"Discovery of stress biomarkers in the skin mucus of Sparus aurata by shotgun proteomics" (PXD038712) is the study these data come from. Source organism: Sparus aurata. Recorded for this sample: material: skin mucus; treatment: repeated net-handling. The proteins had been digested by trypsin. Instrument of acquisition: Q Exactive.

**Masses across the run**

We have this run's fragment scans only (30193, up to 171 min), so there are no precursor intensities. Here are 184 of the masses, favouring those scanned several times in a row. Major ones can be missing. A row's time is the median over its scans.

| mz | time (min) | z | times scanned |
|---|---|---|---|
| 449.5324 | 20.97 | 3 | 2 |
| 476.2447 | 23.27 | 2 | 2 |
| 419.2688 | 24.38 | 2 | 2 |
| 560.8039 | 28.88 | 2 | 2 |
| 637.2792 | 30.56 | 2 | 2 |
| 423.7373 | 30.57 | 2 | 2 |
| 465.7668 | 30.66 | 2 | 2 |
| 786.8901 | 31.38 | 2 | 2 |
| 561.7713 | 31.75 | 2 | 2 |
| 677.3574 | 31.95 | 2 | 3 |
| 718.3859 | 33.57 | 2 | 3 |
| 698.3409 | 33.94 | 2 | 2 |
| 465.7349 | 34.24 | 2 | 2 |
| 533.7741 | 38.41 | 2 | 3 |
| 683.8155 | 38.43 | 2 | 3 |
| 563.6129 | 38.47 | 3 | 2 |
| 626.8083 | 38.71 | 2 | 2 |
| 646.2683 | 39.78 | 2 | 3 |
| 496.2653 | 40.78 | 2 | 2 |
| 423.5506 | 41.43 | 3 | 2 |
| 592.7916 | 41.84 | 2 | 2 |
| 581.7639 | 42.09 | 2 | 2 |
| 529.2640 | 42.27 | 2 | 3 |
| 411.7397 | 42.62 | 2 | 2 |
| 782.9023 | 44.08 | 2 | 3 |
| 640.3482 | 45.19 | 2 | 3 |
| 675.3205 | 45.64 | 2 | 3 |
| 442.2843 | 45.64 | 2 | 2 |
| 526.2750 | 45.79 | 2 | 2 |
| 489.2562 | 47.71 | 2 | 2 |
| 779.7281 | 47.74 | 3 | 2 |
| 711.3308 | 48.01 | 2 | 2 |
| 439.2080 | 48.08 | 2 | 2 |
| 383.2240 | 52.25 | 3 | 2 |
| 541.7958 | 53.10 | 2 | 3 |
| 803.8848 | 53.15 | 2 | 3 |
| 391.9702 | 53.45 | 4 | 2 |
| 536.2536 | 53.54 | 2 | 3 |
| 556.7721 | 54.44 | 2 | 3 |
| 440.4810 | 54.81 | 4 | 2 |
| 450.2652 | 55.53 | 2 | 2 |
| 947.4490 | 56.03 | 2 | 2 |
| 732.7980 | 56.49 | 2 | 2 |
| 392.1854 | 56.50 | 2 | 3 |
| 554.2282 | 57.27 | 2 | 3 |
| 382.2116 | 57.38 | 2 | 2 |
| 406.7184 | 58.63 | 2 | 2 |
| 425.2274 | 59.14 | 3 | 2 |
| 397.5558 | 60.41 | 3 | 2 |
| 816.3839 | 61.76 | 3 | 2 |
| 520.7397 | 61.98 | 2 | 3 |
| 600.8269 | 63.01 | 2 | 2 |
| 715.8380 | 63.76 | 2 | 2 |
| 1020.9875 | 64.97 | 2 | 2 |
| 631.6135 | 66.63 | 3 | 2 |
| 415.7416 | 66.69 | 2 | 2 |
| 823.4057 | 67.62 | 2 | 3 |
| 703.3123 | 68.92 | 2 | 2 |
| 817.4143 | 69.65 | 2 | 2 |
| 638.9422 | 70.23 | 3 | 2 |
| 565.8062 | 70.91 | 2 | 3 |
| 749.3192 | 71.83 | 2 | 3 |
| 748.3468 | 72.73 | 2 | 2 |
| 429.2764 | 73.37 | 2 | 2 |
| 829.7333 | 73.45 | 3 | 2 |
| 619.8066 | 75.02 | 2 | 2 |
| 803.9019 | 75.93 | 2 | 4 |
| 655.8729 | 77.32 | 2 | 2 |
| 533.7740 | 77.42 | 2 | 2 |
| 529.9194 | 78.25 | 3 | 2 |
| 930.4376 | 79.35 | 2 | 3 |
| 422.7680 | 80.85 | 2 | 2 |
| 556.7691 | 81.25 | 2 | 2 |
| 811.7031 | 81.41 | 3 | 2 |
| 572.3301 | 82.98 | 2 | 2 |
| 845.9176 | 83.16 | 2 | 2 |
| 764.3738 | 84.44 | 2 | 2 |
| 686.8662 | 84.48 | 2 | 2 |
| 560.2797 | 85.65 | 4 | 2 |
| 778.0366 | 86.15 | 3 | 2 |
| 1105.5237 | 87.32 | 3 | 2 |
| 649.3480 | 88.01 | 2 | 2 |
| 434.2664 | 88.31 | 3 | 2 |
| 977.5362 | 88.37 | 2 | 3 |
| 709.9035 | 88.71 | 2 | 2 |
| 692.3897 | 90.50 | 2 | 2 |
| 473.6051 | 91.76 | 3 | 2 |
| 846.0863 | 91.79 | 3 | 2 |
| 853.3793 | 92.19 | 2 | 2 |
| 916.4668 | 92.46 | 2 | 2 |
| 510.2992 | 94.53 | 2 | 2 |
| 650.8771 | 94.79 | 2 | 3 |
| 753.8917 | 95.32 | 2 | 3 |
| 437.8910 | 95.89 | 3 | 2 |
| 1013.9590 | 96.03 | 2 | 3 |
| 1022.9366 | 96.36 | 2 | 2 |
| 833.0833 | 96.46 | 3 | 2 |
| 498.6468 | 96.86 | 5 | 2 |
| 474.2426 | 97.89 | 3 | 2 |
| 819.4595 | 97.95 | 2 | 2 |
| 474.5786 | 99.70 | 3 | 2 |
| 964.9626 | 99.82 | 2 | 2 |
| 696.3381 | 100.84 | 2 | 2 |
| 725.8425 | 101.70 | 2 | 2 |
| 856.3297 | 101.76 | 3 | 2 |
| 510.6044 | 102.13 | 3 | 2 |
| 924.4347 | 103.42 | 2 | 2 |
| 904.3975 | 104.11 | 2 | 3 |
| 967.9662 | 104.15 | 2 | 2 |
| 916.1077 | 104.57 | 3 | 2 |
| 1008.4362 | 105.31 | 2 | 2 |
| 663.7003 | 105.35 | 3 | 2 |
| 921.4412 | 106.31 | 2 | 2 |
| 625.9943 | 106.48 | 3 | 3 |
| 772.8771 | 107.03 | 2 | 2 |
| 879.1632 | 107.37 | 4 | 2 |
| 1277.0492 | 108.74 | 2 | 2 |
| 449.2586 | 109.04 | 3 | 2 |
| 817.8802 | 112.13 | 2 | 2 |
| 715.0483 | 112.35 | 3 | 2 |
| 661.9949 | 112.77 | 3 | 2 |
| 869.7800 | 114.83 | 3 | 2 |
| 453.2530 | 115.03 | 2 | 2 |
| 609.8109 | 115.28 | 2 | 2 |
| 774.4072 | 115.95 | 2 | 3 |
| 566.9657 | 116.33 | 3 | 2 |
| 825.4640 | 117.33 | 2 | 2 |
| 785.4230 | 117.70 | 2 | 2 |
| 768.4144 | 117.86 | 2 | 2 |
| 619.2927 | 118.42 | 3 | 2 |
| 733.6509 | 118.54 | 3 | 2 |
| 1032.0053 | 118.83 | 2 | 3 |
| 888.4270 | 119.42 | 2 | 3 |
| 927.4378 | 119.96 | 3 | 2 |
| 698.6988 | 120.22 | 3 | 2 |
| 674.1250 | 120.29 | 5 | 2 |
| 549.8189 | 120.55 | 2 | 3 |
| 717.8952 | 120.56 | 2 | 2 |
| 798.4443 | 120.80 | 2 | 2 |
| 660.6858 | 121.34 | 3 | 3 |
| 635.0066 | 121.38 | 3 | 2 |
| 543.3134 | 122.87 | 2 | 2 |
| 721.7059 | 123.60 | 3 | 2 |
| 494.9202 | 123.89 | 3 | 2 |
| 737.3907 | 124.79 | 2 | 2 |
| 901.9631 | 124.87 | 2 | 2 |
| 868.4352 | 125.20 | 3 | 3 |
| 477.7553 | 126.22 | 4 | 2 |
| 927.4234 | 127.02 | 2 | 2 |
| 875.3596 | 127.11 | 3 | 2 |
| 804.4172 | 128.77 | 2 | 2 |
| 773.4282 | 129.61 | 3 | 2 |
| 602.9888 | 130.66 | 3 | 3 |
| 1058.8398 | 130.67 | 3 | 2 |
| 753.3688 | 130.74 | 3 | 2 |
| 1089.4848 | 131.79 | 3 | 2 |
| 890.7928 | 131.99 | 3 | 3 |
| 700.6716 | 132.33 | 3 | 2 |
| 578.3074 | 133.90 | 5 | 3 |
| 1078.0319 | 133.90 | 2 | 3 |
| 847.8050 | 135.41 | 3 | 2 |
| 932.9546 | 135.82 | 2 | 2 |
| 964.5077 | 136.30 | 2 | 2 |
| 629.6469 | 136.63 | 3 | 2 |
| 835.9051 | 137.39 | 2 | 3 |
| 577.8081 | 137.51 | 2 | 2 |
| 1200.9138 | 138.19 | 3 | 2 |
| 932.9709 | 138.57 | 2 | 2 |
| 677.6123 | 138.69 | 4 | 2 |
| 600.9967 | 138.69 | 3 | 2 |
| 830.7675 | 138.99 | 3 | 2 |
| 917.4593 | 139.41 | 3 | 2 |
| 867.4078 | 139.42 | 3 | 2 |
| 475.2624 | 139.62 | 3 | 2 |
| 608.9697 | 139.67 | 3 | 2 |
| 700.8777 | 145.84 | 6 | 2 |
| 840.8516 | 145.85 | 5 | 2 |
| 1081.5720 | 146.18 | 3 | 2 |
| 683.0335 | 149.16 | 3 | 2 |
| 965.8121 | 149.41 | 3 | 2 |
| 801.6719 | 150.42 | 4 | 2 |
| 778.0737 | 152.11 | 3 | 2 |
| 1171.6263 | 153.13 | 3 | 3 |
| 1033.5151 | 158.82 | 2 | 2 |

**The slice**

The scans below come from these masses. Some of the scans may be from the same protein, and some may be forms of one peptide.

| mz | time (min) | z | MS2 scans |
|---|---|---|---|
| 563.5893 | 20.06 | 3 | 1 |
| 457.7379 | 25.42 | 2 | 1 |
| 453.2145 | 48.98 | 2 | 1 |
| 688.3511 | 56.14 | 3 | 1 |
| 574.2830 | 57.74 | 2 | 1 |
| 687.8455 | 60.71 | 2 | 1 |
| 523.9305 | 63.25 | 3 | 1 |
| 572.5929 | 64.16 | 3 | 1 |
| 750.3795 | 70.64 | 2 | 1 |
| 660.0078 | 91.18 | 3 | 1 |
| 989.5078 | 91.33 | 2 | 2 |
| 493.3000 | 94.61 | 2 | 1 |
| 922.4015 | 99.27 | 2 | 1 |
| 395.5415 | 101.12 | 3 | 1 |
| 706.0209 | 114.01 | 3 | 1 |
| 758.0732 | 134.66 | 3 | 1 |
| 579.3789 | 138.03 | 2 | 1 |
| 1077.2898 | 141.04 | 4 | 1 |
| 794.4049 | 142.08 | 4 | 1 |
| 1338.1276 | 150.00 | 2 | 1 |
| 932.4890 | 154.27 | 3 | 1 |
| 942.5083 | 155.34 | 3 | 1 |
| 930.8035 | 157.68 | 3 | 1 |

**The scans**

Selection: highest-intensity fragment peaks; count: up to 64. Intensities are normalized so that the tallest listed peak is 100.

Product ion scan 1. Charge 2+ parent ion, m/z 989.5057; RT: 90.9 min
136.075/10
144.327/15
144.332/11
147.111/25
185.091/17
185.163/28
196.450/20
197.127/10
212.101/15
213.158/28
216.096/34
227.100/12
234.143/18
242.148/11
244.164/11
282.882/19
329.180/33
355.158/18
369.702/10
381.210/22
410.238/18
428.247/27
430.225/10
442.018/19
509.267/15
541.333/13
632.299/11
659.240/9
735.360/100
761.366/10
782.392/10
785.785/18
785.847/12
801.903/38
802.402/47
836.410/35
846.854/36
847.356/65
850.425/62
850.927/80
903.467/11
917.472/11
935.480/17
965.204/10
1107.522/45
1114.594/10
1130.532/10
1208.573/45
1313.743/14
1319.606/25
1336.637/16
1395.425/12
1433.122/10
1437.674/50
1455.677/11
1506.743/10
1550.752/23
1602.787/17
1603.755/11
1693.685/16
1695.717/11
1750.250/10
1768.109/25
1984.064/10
Interpretation: VLSQLTQTGDVTPEQFSK
How sure: almost certain
Peak assignments:
mz,ion
147.111,y1
185.163,a2
213.158,b2
234.143,y2
329.180,int LSQ
355.158,int PEQ
381.210,y3
410.238,b4-H2O
428.247,b4
430.225,int SQLT
509.267,y4
541.333,b5
735.360,y6
836.410,y7
917.472,y8-H2O
935.480,y8
1107.522,y10
1208.573,y11
1319.606,y12-NH3
1336.637,y12
1437.674,y13
1550.752,y14

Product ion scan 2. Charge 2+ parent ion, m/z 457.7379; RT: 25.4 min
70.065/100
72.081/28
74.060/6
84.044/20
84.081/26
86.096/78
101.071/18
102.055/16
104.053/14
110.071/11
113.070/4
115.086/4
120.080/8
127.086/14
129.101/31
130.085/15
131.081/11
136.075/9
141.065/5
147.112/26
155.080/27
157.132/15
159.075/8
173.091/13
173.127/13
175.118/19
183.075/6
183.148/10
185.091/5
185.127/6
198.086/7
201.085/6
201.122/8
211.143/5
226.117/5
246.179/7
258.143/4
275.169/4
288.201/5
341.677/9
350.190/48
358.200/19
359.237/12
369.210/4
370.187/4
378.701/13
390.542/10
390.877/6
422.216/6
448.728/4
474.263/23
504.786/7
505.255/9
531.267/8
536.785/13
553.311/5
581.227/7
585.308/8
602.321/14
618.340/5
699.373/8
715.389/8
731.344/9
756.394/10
Interpretation: ASGPQDALR
How sure: almost certain
Peak assignments:
mz,ion
70.065,imm(P)
84.044,imm(Q-NH3)
86.096,imm(L/I)
101.071,imm(Q)
127.086,int GP-CO
131.081,a2
141.065,b2-H2O
155.080,int GP
157.132,int AL-CO
159.075,b2
175.118,y1
185.127,int AL
198.086,b3-H2O
226.117,int PQ
288.201,y2
341.677,y6-NH3++
350.190,y6++
359.237,y3
370.187,y7-NH3++
378.701,y7++
422.216,y8++
448.728,parent-H2O++
474.263,y4
602.321,y5
699.373,y6
756.394,y7

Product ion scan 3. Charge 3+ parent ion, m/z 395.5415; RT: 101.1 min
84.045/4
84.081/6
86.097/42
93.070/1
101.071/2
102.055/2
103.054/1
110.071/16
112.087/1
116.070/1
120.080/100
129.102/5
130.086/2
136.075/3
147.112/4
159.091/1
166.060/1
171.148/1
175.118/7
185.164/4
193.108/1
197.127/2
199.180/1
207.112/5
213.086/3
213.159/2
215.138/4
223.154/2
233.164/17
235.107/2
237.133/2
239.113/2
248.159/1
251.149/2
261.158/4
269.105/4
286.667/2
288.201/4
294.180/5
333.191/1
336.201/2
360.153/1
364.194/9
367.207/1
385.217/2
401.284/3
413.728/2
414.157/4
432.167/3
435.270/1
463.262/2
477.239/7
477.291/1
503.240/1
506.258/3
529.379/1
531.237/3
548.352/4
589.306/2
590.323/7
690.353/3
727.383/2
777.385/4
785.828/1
Interpretation: FLFSTGFHTK
How sure: almost certain
Peak assignments:
mz,ion
84.081,imm(K-NH3)
86.097,imm(L/I)
110.071,imm(H)
116.070,y2-NH3++
120.080,imm(F)
129.102,y1-H2O
130.086,y1-NH3
147.112,y1
207.112,int FS-CO
233.164,a2
235.107,int FS
239.113,int HT
248.159,y2
261.158,b2
367.207,y3-H2O
385.217,y3
589.306,y5
690.353,y6
777.385,y7

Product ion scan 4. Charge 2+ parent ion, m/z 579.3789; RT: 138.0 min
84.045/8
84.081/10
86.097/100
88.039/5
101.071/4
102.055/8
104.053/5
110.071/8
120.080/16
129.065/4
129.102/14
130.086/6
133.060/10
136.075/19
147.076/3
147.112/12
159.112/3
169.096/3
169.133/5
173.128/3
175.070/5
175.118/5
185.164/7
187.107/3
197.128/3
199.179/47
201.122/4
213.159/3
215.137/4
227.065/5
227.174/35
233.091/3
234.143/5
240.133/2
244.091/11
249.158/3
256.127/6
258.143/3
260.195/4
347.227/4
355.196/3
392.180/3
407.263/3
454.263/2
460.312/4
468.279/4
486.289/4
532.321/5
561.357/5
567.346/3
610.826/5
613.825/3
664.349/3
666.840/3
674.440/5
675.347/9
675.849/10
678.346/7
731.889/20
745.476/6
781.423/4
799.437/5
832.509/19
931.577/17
Interpretation: LLVSALTLLSK
How sure: almost certain
Peak assignments:
mz,ion
84.081,imm(K-NH3)
86.097,imm(L/I)
129.102,y1-H2O
130.086,y1-NH3
147.112,y1
159.112,int VS-CO
169.096,int VS-H2O
173.128,int LS-CO
185.164,int LV-CO
187.107,int VS
197.128,int LT-H2O
199.179,a2
201.122,int LS
213.159,int LV
215.137,int LT
227.174,b2
234.143,y2
240.133,int VSA-H2O
258.143,int VSA
347.227,y3
460.312,y4
561.357,y5
674.440,y6
745.476,y7
832.509,y8
931.577,y9

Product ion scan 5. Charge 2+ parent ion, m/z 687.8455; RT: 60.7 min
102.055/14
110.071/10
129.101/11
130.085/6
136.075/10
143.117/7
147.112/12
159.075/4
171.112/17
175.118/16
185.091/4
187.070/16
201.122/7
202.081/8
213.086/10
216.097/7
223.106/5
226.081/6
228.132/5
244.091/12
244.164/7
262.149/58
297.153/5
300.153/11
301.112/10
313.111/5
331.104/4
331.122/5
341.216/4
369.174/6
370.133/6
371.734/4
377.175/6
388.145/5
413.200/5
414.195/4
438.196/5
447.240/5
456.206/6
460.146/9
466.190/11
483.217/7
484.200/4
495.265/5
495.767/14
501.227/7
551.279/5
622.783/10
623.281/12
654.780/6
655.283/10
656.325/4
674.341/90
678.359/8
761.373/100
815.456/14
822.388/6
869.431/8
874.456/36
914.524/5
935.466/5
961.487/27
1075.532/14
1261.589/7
Interpretation: LGENSLSPSLDSR
How sure: almost certain
Peak assignments:
mz,ion
102.055,imm(E)
143.117,a2
159.075,int GE-CO
171.112,b2
175.118,y1
185.091,int SP
187.070,int GE
201.122,int SL
202.081,int NS
216.097,int EN-CO
226.081,int EN-H2O
244.091,int EN
262.149,y2
300.153,b3
301.112,int GEN
313.111,int ENS-H2O
331.122,int ENS
377.175,y3
388.145,int GENS
413.200,int PSLD
414.195,b4
483.217,b5-H2O
484.200,b5-NH3
501.227,b5
622.783,y12-NH3++
623.281,y12-NH3++ 13C
656.325,y6-H2O
674.341,y6
761.373,y7
874.456,y8
961.487,y9
1075.532,y10
1261.589,y12

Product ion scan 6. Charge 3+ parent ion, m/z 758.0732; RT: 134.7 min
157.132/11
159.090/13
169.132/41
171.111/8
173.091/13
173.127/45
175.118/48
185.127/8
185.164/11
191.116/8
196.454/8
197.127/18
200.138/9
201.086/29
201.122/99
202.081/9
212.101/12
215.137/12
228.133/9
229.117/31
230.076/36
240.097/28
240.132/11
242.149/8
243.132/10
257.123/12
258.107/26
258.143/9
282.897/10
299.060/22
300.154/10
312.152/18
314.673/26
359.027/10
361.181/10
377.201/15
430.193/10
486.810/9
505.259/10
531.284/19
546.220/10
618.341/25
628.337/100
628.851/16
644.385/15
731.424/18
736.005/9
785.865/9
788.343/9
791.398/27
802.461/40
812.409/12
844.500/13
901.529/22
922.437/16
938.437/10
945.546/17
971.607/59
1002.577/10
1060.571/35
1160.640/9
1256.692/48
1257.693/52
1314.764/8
Interpretation: AELEQQLASVNSTVAILQTEK
How sure: highly likely
Peak assignments:
mz,ion
173.091,a2
201.086,b2
258.143,y2-H2O
377.201,y3
505.259,y4
618.341,y5
731.424,y6
802.461,y7
812.409,b7
901.529,y8
1002.577,y9

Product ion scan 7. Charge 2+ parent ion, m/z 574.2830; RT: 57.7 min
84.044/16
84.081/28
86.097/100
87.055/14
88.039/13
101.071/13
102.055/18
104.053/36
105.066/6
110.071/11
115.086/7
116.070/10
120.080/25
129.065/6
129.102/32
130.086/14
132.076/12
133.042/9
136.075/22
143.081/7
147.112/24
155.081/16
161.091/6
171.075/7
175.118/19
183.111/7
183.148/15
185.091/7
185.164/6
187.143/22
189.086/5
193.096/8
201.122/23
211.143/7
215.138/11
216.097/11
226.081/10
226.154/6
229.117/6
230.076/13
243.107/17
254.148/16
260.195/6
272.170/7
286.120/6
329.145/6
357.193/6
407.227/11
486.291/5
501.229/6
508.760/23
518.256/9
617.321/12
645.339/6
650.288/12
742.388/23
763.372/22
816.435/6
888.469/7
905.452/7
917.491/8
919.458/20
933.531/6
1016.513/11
Interpretation: MPGVIEC[+57.0215]SVR
How sure: almost certain
Peak assignments:
mz,ion
84.044,imm(E-H2O)
86.097,imm(L/I)
102.055,imm(E)
104.053,imm(M)
133.042,imm(C(cam))
175.118,y1
254.148,int PGV
286.120,b3
508.760,y9++
650.288,y5
763.372,y6
919.458,y8
1016.513,y9

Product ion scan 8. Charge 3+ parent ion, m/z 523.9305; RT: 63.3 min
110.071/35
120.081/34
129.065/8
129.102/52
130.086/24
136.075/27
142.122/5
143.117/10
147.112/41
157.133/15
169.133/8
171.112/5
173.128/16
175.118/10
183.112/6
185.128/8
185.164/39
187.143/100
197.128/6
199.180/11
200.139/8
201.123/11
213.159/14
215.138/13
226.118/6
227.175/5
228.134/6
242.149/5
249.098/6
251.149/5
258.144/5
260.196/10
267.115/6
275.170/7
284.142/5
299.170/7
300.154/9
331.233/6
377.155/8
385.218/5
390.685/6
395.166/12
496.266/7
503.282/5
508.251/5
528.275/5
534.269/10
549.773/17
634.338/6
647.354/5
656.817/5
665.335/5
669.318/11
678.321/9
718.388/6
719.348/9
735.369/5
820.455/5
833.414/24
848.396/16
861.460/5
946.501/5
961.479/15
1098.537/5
Interpretation: TIEQHIESEGDALK
How sure: almost certain
Peak assignments:
mz,ion
110.071,imm(H)
129.102,y1-H2O
130.086,y1-NH3
147.112,y1
157.133,int AL-CO
185.128,int AL
187.143,a2
197.128,b2-H2O
215.138,b2
251.149,int HI
260.196,y2
300.154,int DAL
331.233,y3
377.155,int EQH-H2O
395.166,int EQH
503.282,y5
508.251,int IEQH
549.773,y10++
669.318,y12-H2O++
678.321,y12++
719.348,y7
833.414,b7-H2O
848.396,y8
961.479,y9
1098.537,y10

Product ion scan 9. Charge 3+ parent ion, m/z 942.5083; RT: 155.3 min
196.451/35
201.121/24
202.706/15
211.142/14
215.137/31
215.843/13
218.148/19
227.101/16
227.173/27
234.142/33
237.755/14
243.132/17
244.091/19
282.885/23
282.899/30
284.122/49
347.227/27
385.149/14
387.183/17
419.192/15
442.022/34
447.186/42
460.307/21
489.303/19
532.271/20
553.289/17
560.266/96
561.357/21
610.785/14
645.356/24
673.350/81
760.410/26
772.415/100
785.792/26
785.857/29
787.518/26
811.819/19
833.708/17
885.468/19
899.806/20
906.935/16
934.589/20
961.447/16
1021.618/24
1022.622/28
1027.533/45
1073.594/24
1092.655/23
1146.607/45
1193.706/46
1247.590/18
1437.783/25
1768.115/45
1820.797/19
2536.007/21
Interpretation: PGEYLIVPSTFNANETASFILTILSK
How sure: almost certain
Peak assignments:
mz,ion
201.121,int LS
215.137,int LT
227.173,int LI
234.142,y2
244.091,int NE
284.122,b3
347.227,y3
419.192,a4
447.186,b4
460.307,y4
489.303,int YLIV
532.271,a5
560.266,b5
561.357,y5
645.356,a6
673.350,b6
772.415,b7
787.518,y7
934.589,y8
1021.618,y9
1022.622,y9 13C
1027.533,y19++
1092.655,y10
1193.706,y11

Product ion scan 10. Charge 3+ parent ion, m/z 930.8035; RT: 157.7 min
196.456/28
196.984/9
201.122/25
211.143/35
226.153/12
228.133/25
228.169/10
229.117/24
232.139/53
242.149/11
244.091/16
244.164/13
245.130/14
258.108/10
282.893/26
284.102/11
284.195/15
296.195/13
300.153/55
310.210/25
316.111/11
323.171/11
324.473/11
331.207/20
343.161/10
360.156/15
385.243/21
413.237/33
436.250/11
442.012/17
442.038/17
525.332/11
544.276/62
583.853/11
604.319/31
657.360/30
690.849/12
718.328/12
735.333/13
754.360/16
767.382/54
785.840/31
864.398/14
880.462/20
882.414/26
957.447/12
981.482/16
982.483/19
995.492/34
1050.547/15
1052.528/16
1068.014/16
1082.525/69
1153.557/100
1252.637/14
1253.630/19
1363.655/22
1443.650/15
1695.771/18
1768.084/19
Interpretation: ALDIMLPLVEGEEQVASDIYC[+57.0215]LVGR
How sure: almost certain
Peak assignments:
mz,ion
201.122,int LD-CO
211.143,int LP
228.133,int QV
229.117,int LD
232.139,y2
245.130,int IM
258.108,int EQ
300.153,b3
310.210,int PLV
316.111,int EGE
331.207,y3
360.156,int DIM
385.243,a4
413.237,b4
544.276,b5
604.319,y5
657.360,b6
690.849,y12++
767.382,y6
880.462,y7
995.492,y8
1082.525,y9
1153.557,y10
1252.637,y11
1253.630,y11 13C
1363.655,y12-NH3

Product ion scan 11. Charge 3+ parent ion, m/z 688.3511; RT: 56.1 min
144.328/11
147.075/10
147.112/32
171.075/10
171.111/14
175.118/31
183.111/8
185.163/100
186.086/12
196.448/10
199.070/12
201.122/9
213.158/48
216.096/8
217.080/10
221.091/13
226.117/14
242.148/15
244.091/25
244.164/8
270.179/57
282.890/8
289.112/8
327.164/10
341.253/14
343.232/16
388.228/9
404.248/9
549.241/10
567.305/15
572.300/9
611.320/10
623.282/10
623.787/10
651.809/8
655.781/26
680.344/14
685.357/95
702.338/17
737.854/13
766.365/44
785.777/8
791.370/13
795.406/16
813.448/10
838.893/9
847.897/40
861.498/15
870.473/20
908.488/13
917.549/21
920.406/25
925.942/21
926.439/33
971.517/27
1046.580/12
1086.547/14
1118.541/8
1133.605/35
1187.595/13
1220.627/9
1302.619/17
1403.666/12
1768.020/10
Interpretation: VIGVYGATDTDTGKPAENVR
How sure: almost certain
Peak assignments:
mz,ion
171.111,int IG
175.118,y1
185.163,a2
199.070,int TD-H2O
213.158,b2
216.096,int EN-CO
217.080,int TD
221.091,int YG
244.091,int EN
270.179,b3
388.228,y3
651.809,y12++
685.357,y6
702.338,y13++
737.854,y14++
766.365,y15++
813.448,y7
838.893,y16-H2O++
847.897,y16++
870.473,y8
925.942,y18++
926.439,y18++ 13C
971.517,y9
1086.547,y10
1187.595,y11
1302.619,y12
1403.666,y13

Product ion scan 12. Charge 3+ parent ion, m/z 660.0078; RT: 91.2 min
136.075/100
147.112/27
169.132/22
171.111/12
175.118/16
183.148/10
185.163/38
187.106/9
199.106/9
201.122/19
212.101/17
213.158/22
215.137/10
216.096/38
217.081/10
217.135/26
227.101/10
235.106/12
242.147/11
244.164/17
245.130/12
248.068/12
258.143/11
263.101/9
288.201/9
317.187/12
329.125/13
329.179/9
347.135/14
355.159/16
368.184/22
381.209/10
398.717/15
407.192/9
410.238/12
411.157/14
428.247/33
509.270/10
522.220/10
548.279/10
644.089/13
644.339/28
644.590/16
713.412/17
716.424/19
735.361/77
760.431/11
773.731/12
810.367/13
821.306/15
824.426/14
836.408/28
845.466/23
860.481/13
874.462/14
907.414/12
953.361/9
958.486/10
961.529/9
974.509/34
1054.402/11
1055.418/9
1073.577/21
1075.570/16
The same neutral mass as scan 1, at another charge and at about the same time. The peaks in common include scan 1's b2, b4, y1, y3, y4, y6 and y7.
Interpretation: VLSQLTQTGDVTPEQFSK
How sure: highly likely
Peak assignments:
mz,ion
147.112,y1
185.163,a2
213.158,b2
329.179,int LSQ
355.159,int PEQ
368.184,y6++
381.209,y3
410.238,b4-H2O
428.247,b4
509.270,y4
735.361,y6
836.408,y7

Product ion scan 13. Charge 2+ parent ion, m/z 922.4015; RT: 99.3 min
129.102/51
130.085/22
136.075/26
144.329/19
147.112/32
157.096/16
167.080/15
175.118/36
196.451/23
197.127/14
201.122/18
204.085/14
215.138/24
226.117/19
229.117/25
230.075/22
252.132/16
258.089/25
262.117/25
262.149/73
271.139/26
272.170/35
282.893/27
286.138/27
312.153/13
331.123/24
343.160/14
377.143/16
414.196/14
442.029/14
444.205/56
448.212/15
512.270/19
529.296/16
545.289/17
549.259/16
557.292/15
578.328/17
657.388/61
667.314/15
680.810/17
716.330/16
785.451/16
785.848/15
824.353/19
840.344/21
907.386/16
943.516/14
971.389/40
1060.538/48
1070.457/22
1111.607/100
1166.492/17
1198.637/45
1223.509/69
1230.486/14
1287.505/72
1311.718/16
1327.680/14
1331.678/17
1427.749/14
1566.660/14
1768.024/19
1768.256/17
Interpretation: ITDNIGC[+57.0215]VM[+15.9949]SGMTADSR
How sure: more likely than not
Runners-up: ITDNIGC[+57.0215]VMSGM[+15.9949]TADSR (less likely)
Peak assignments for the first candidate:
mz,ion
175.118,y1
197.127,b2-H2O
215.138,b2
262.149,y2
312.153,b3-H2O
331.123,int TDN
343.160,int DNI
444.205,b4
448.212,y4
529.296,a5
549.259,y5
557.292,b5
824.353,y8
907.386,y9-CH4SO
971.389,y9
1070.457,y10
1166.492,y11-CH4SO
1223.509,y12-CH4SO
1230.486,y11
1287.505,y12

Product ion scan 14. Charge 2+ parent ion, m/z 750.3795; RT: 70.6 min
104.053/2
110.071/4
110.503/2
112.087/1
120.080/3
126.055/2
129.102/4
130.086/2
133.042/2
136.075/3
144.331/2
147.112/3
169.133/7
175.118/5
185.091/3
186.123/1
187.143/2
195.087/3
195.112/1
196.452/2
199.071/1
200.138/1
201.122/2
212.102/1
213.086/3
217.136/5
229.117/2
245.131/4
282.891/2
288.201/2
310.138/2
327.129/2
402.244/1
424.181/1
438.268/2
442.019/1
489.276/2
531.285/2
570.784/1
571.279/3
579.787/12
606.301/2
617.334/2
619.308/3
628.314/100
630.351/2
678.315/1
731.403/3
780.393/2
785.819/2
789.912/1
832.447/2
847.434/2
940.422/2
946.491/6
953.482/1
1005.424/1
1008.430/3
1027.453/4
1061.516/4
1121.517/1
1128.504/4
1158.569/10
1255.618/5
Interpretation: LMPPDNTTVENLR
How sure: almost certain
Peak assignments:
mz,ion
104.053,imm(M)
112.087,imm(R-NH3)
175.118,y1
185.091,int PD-CO
195.112,int PP
201.122,int TV
213.086,int PD
217.136,a2
229.117,int VE
245.131,b2
288.201,y2
310.138,int PPD
327.129,int PDN
402.244,y3
424.181,int PPDN
531.285,y4
570.784,y10-H2O++
571.279,y10-NH3++
579.787,y10++
619.308,y11-H2O++
628.314,y11++
630.351,y5
731.403,y6
832.447,y7
946.491,y8
1061.516,y9
1158.569,y10
1255.618,y11

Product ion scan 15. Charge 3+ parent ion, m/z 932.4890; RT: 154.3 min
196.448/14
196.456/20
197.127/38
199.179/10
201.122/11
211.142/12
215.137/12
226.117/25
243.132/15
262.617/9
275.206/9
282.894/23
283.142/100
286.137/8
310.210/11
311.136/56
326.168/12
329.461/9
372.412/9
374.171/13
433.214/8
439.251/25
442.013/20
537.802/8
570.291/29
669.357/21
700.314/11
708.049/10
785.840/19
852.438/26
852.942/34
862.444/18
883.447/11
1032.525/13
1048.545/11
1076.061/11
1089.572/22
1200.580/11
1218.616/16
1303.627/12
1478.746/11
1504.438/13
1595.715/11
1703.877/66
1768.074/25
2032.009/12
Interpretation: YFLPVIEMVPQFLENLTDEELKK
How sure: highly likely
Peak assignments:
mz,ion
275.206,y2
283.142,a2
310.210,int LPV
311.136,b2
374.171,int IEM
439.251,int PVIE
570.291,int PVIEM
669.357,int PVIEMV
852.438,y14++
852.942,y14++ 13C
862.444,y7
1089.572,y9
1218.616,y10
1703.877,y14

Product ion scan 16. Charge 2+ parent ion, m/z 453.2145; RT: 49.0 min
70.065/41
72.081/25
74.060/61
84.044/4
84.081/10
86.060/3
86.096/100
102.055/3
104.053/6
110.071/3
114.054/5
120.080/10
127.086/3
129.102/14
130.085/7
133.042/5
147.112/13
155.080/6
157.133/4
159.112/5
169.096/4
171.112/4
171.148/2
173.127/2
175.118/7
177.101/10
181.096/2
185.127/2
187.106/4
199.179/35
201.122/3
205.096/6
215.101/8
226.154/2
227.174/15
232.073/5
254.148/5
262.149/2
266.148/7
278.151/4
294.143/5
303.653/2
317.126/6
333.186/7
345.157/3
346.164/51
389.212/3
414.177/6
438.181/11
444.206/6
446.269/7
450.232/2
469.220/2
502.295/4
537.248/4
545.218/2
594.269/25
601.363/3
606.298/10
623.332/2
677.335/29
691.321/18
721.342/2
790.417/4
Interpretation: [+42.0106]-ATPGVC[+57.0215]MK
How sure: almost certain
Peak assignments:
mz,ion
70.065,imm(P)
72.081,imm(V)
74.060,imm(T)
84.081,imm(K-NH3)
86.060,a1
104.053,imm(M)
114.054,b1
129.102,y1-H2O
130.085,y1-NH3
133.042,imm(C(cam))
147.112,y1
187.106,a2
215.101,b2
254.148,int PGV
278.151,y2
294.143,b3-H2O
317.126,int GVC[+57.0215]
346.164,y6++
414.177,int PGVC[+57.0215]
438.181,y3
444.206,parent-H2O++
450.232,b5-H2O
537.248,y4
545.218,int PGVC[+57.0215]M
594.269,y5
691.321,y6

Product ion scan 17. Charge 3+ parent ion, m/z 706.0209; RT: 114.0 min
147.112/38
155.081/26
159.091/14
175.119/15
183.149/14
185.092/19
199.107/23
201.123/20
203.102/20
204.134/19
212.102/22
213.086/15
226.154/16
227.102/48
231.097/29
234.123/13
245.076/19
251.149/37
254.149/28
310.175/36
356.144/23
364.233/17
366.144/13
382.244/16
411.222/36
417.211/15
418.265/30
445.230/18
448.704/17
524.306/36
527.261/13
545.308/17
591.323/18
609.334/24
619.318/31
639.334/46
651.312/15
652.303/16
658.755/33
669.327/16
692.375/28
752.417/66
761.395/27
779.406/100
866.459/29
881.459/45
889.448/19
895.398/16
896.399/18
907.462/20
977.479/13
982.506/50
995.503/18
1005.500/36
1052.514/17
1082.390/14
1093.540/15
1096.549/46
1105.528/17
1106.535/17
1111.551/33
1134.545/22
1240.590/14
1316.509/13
Interpretation: KPGVYFSPEETELDLTYK
How sure: almost certain
Peak assignments:
mz,ion
147.112,y1
155.081,int PG
185.092,int SP
199.107,int PE-CO
203.102,int ET-CO
213.086,int ET-H2O
226.154,b2
227.102,int PE
231.097,int ET
254.149,int PGV
310.175,y2
356.144,int PEE
364.233,b4-H2O
382.244,b4
411.222,y3
417.211,int PGVY
524.306,y4
545.308,b5
639.334,y5
651.312,int PGVYFS
669.327,y11++
692.375,b6
752.417,y6
761.395,b7-H2O
779.406,b7
881.459,y7
982.506,y8
1005.500,b9
1093.540,y9-H2O
1111.551,y9
1134.545,b10
1240.590,y10
Probably co-isolated: LHLGSTPNSLTESDFVTLGK, charge 3, m/z 706.04; its peaks: y2 204.134, b2 251.149, y4 418.265, b6 609.334, y8 866.459, b9 907.462, y9 995.503, y10 1096.549

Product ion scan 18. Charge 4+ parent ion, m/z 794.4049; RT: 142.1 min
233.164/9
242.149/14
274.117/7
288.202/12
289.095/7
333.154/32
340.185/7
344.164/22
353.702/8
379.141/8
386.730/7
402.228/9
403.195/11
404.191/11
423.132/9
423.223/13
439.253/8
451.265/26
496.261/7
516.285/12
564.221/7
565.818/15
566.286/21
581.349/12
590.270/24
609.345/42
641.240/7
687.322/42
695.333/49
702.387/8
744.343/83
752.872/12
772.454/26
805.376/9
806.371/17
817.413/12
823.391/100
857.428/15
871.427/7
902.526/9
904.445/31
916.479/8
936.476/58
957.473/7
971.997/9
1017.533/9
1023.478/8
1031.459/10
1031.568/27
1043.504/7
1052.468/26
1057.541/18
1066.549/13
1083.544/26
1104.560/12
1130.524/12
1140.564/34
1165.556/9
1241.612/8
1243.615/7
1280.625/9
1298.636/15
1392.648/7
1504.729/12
Interpretation: NRPQLPPVEVMATPYHTLSWLGPPC[+57.0215]ASR
How sure: almost certain
Peak assignments:
mz,ion
344.164,y6++
353.702,b6++
402.228,b7++
423.223,int PPVE
496.261,b4
516.285,b9++
565.818,b10++
581.349,a5
590.270,y5
609.345,b5
687.322,y6
744.343,y7
857.428,y8
871.427,y15++
902.526,b8
936.476,y25+++
957.473,y17++
1031.568,b9
1043.504,y9
1057.541,b19-H2O++
1066.549,b19++
1243.615,y11

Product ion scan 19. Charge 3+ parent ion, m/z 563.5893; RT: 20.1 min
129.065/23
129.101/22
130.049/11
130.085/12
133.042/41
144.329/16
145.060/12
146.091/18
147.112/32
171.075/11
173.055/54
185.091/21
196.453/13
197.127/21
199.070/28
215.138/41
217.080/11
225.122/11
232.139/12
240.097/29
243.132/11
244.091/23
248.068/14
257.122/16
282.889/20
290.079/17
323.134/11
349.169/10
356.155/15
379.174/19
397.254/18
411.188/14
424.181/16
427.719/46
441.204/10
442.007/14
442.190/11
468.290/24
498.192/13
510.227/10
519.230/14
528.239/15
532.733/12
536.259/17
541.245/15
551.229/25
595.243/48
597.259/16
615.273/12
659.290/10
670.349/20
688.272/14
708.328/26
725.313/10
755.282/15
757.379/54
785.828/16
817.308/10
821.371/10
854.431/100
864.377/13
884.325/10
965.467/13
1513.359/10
Interpretation: QQTTSC[+57.0215]EPSSDAHIK
How sure: almost certain
Peak assignments:
mz,ion
129.101,y1-H2O
130.085,y1-NH3
133.042,imm(C(cam))
147.112,y1
240.097,b2-NH3
257.122,b2
397.254,y3
427.719,y8++
441.204,b4-H2O
442.190,b4-NH3
468.290,y4
528.239,b5-H2O
595.243,int PSSDAH
670.349,y6
688.272,b6-H2O
757.379,y7
817.308,b7-H2O
854.431,y8
965.467,y9-H2O

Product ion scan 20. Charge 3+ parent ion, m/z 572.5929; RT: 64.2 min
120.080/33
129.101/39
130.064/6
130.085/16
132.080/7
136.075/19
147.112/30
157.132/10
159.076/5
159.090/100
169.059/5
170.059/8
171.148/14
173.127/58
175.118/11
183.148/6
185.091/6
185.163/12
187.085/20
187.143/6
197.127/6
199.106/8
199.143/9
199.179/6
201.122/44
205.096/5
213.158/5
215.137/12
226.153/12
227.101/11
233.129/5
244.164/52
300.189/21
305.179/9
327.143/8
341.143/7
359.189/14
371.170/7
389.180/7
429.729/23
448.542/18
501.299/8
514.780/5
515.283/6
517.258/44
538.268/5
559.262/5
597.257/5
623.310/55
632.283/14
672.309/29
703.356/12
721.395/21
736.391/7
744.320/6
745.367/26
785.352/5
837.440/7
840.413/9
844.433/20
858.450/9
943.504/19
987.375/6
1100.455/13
Interpretation: EGWPENYHSDSGLPK
How sure: almost certain
Peak assignments:
mz,ion
129.101,y1-H2O
130.085,y1-NH3
136.075,imm(Y)
147.112,y1
159.076,a2
159.090,imm(W)
169.059,b2-H2O
226.153,y2-H2O
244.164,y2
341.143,int PEN
448.542,y12+++
501.299,y5
559.262,y10++
672.309,y12++
703.356,y7
785.352,y14-NH3++
840.413,y8

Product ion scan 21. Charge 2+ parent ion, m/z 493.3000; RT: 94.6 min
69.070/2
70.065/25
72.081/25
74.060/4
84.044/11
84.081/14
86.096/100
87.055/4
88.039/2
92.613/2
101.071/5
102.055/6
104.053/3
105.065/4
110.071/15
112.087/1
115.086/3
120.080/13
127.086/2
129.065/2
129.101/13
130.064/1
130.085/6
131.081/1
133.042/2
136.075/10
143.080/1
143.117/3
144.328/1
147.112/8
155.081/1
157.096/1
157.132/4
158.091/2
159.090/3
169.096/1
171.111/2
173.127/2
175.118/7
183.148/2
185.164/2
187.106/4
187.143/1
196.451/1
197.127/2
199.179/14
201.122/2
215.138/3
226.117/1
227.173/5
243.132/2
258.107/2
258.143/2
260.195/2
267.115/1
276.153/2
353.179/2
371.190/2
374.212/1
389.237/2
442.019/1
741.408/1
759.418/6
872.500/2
Interpretation: LLEQLLEK
How sure: almost certain
Peak assignments:
mz,ion
84.044,imm(E-H2O)
84.081,imm(K-NH3)
86.096,imm(L/I)
101.071,imm(Q)
102.055,imm(E)
129.101,y1-H2O
130.085,y1-NH3
147.112,y1
199.179,a2
227.173,b2
258.143,y2-H2O
276.153,y2
353.179,int LEQ-H2O
371.190,int LEQ
389.237,y3
741.408,y6-H2O
759.418,y6
872.500,y7

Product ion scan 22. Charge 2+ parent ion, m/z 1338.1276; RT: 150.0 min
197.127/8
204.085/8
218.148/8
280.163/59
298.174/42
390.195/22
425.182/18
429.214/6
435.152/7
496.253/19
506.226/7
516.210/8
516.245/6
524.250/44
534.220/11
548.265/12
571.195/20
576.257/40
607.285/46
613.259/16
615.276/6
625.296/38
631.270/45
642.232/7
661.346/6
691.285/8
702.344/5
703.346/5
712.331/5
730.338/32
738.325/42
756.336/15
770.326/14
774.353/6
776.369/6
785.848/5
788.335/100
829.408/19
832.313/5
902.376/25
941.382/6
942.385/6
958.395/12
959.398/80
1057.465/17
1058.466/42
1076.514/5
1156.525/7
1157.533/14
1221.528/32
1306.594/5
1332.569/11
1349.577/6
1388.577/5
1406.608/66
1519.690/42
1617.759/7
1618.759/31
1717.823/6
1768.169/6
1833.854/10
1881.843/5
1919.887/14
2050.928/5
Interpretation: C[+39.9949]IAPVTMSDVVLGQYVGNPDGEGDAK
How sure: more likely than not
Peak assignments:
mz,ion
197.127,int PV
218.148,y2
280.163,int PVT-H2O
298.174,int PVT
390.195,y4
425.182,b4
429.214,int PVTM
435.152,int TMSD
496.253,a5
516.245,int PVTMS
524.250,b5
571.195,int PDGEGD
576.257,y6
607.285,b6-H2O
625.296,b6
631.270,int PVTMSD
691.285,y7
738.325,b7-H2O
756.336,b7
770.326,y8-H2O
788.335,y8
902.376,y9
941.382,y10-H2O
942.385,y10-H2O 13C
958.395,b9
959.398,y10
1057.465,b10
1058.466,y11
1156.525,b11
1221.528,y12
1332.569,y13-NH3
1349.577,y13
1406.608,y14
1519.690,y15
1617.759,b15
1618.759,y16
1717.823,y17
1919.887,y19
2050.928,y20

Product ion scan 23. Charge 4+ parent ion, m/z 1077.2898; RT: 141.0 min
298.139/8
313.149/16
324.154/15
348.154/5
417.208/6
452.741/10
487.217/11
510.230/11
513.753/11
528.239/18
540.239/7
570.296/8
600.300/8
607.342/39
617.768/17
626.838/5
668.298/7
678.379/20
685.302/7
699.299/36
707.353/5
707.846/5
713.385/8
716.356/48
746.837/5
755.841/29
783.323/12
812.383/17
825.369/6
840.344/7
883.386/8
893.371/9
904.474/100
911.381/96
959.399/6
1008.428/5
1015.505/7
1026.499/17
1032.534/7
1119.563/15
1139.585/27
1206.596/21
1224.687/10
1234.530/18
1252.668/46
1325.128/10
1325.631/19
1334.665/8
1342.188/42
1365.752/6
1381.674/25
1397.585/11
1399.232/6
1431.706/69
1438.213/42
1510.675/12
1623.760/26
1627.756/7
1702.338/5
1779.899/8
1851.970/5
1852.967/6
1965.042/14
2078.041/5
Interpretation: TETAHQDGAPPEYLLPGSSERPLMALLPQSSQPEAPSYLK
How sure: almost certain
Peak assignments:
mz,ion
298.139,int PEA
313.149,int PQS
324.154,int PPE
348.154,int PSY
452.741,y8++
487.217,int PPEY
528.239,int PQSSQ
540.239,b5
600.300,int PPEYL
607.342,y5
617.768,b12++
668.298,b6
678.379,y6
699.299,b13++
707.353,y13-H2O++
707.846,y13-NH3++
713.385,int PPEYLL
716.356,y13++
746.837,b14-H2O++
755.841,b14++
783.323,b7
812.383,b15++
840.344,b8
883.386,a9
893.371,b9-H2O
904.474,y8
911.381,b9
1008.428,b10
1015.505,y9-NH3
1032.534,y9
1119.563,y10
1206.596,y11
1234.530,b12
1325.128,b25++
1325.631,b25++ 13C
1334.665,y12
1342.188,y25++
1381.674,b26++
1397.585,b13
1431.706,y13
1438.213,b27++
1510.675,b14
1623.760,b15

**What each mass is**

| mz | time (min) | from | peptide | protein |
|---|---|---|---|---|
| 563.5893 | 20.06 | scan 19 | QQTTSC[+57.0215]EPSSDAHIK | PIK3R1 |
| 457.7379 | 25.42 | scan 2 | ASGPQDALR | si:ch211-166a6.5 |
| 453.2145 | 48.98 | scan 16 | [+42.0106]-ATPGVC[+57.0215]MK | Zgc:136872 (A0A671WTC6) |
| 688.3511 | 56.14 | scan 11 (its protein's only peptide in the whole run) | VIGVYGATDTDTGKPAENVR | Cadherin domain-containing protein (A0A671UTY0) (rests on one peptide) |
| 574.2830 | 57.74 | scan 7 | MPGVIEC[+57.0215]SVR | USP9X |
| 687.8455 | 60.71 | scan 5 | LGENSLSPSLDSR | USP9X |
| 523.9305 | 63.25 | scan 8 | TIEQHIESEGDALK | AIG1-type G domain-containing protein (A0A671U0M7) |
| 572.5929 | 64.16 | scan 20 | EGWPENYHSDSGLPK | si:ch211-166a6.5 |
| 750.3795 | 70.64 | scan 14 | LMPPDNTTVENLR | USP9X |
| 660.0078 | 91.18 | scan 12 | VLSQLTQTGDVTPEQFSK | GNPNAT1 |
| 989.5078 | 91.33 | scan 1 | VLSQLTQTGDVTPEQFSK | GNPNAT1 |
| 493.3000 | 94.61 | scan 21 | LLEQLLEK | MAP3K5 |
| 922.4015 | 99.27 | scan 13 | ITDNIGC[+57.0215]VM[+15.9949]SGMTADSR (site uncertain) | Proteasome subunit alpha type (A0A671VIW7) |
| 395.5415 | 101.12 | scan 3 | FLFSTGFHTK | USP9X |
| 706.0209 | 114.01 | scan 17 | KPGVYFSPEETELDLTYK | G6PD |
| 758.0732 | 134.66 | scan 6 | AELEQQLASVNSTVAILQTEK | USO1 |
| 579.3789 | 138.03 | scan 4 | LLVSALTLLSK | GNPNAT1 |
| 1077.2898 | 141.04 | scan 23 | TETAHQDGAPPEYLLPGSSERPLMALLPQSSQPEAPSYLK | si:ch211-166a6.5 |
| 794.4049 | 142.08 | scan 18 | NRPQLPPVEVMATPYHTLSWLGPPC[+57.0215]ASR | si:ch211-166a6.5 |
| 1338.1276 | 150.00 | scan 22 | C[+39.9949]IAPVTMSDVVLGQYVGNPDGEGDAK (uncertain) | G6PD, if the peptide is right |
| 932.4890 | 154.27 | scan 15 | YFLPVIEMVPQFLENLTDEELKK | USP9X |
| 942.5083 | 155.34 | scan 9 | PGEYLIVPSTFNANETASFILTILSK | Zgc:136872 (A0A671WTC6) |
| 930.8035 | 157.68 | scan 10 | ALDIMLPLVEGEEQVASDIYC[+57.0215]LVGR | MAP3K5 |

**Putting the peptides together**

- Scans 1, 4 and 12: 2 peptides of Glucosamine 6-phosphate N-acetyltransferase (GNPNAT1, A0A671VEH9). These scans cover residues 62-79 and 142-152 of its 190 residues.
- Scans 2, 18, 20 and 23: 4 peptides of Clustered mitochondria protein homolog (si:ch211-166a6.5, A0A671VX12). These scans cover residues 131-139, 175-214, 300-327 and 603-617 of its 1405 residues.
- Scans 3, 5, 7, 14 and 15: 5 peptides of ubiquitinyl hydrolase 1 (USP9X, A0A671XZ45). These scans cover residues 278-300, 1050-1062, 1071-1083, 1990-1999 and 2058-2067 of its 2603 residues.
- Scans 9 and 16: 2 peptides of Zgc:136872 (LOC115565930, A0A671WTC6). These scans cover residues 2-9 and 473-498 of its 628 residues.
- Scans 10 and 21: 2 peptides of mitogen-activated protein kinase kinase kinase (MAP3K5, A0A671VD32). These scans cover residues 354-378 and 1232-1239 of its 1364 residues.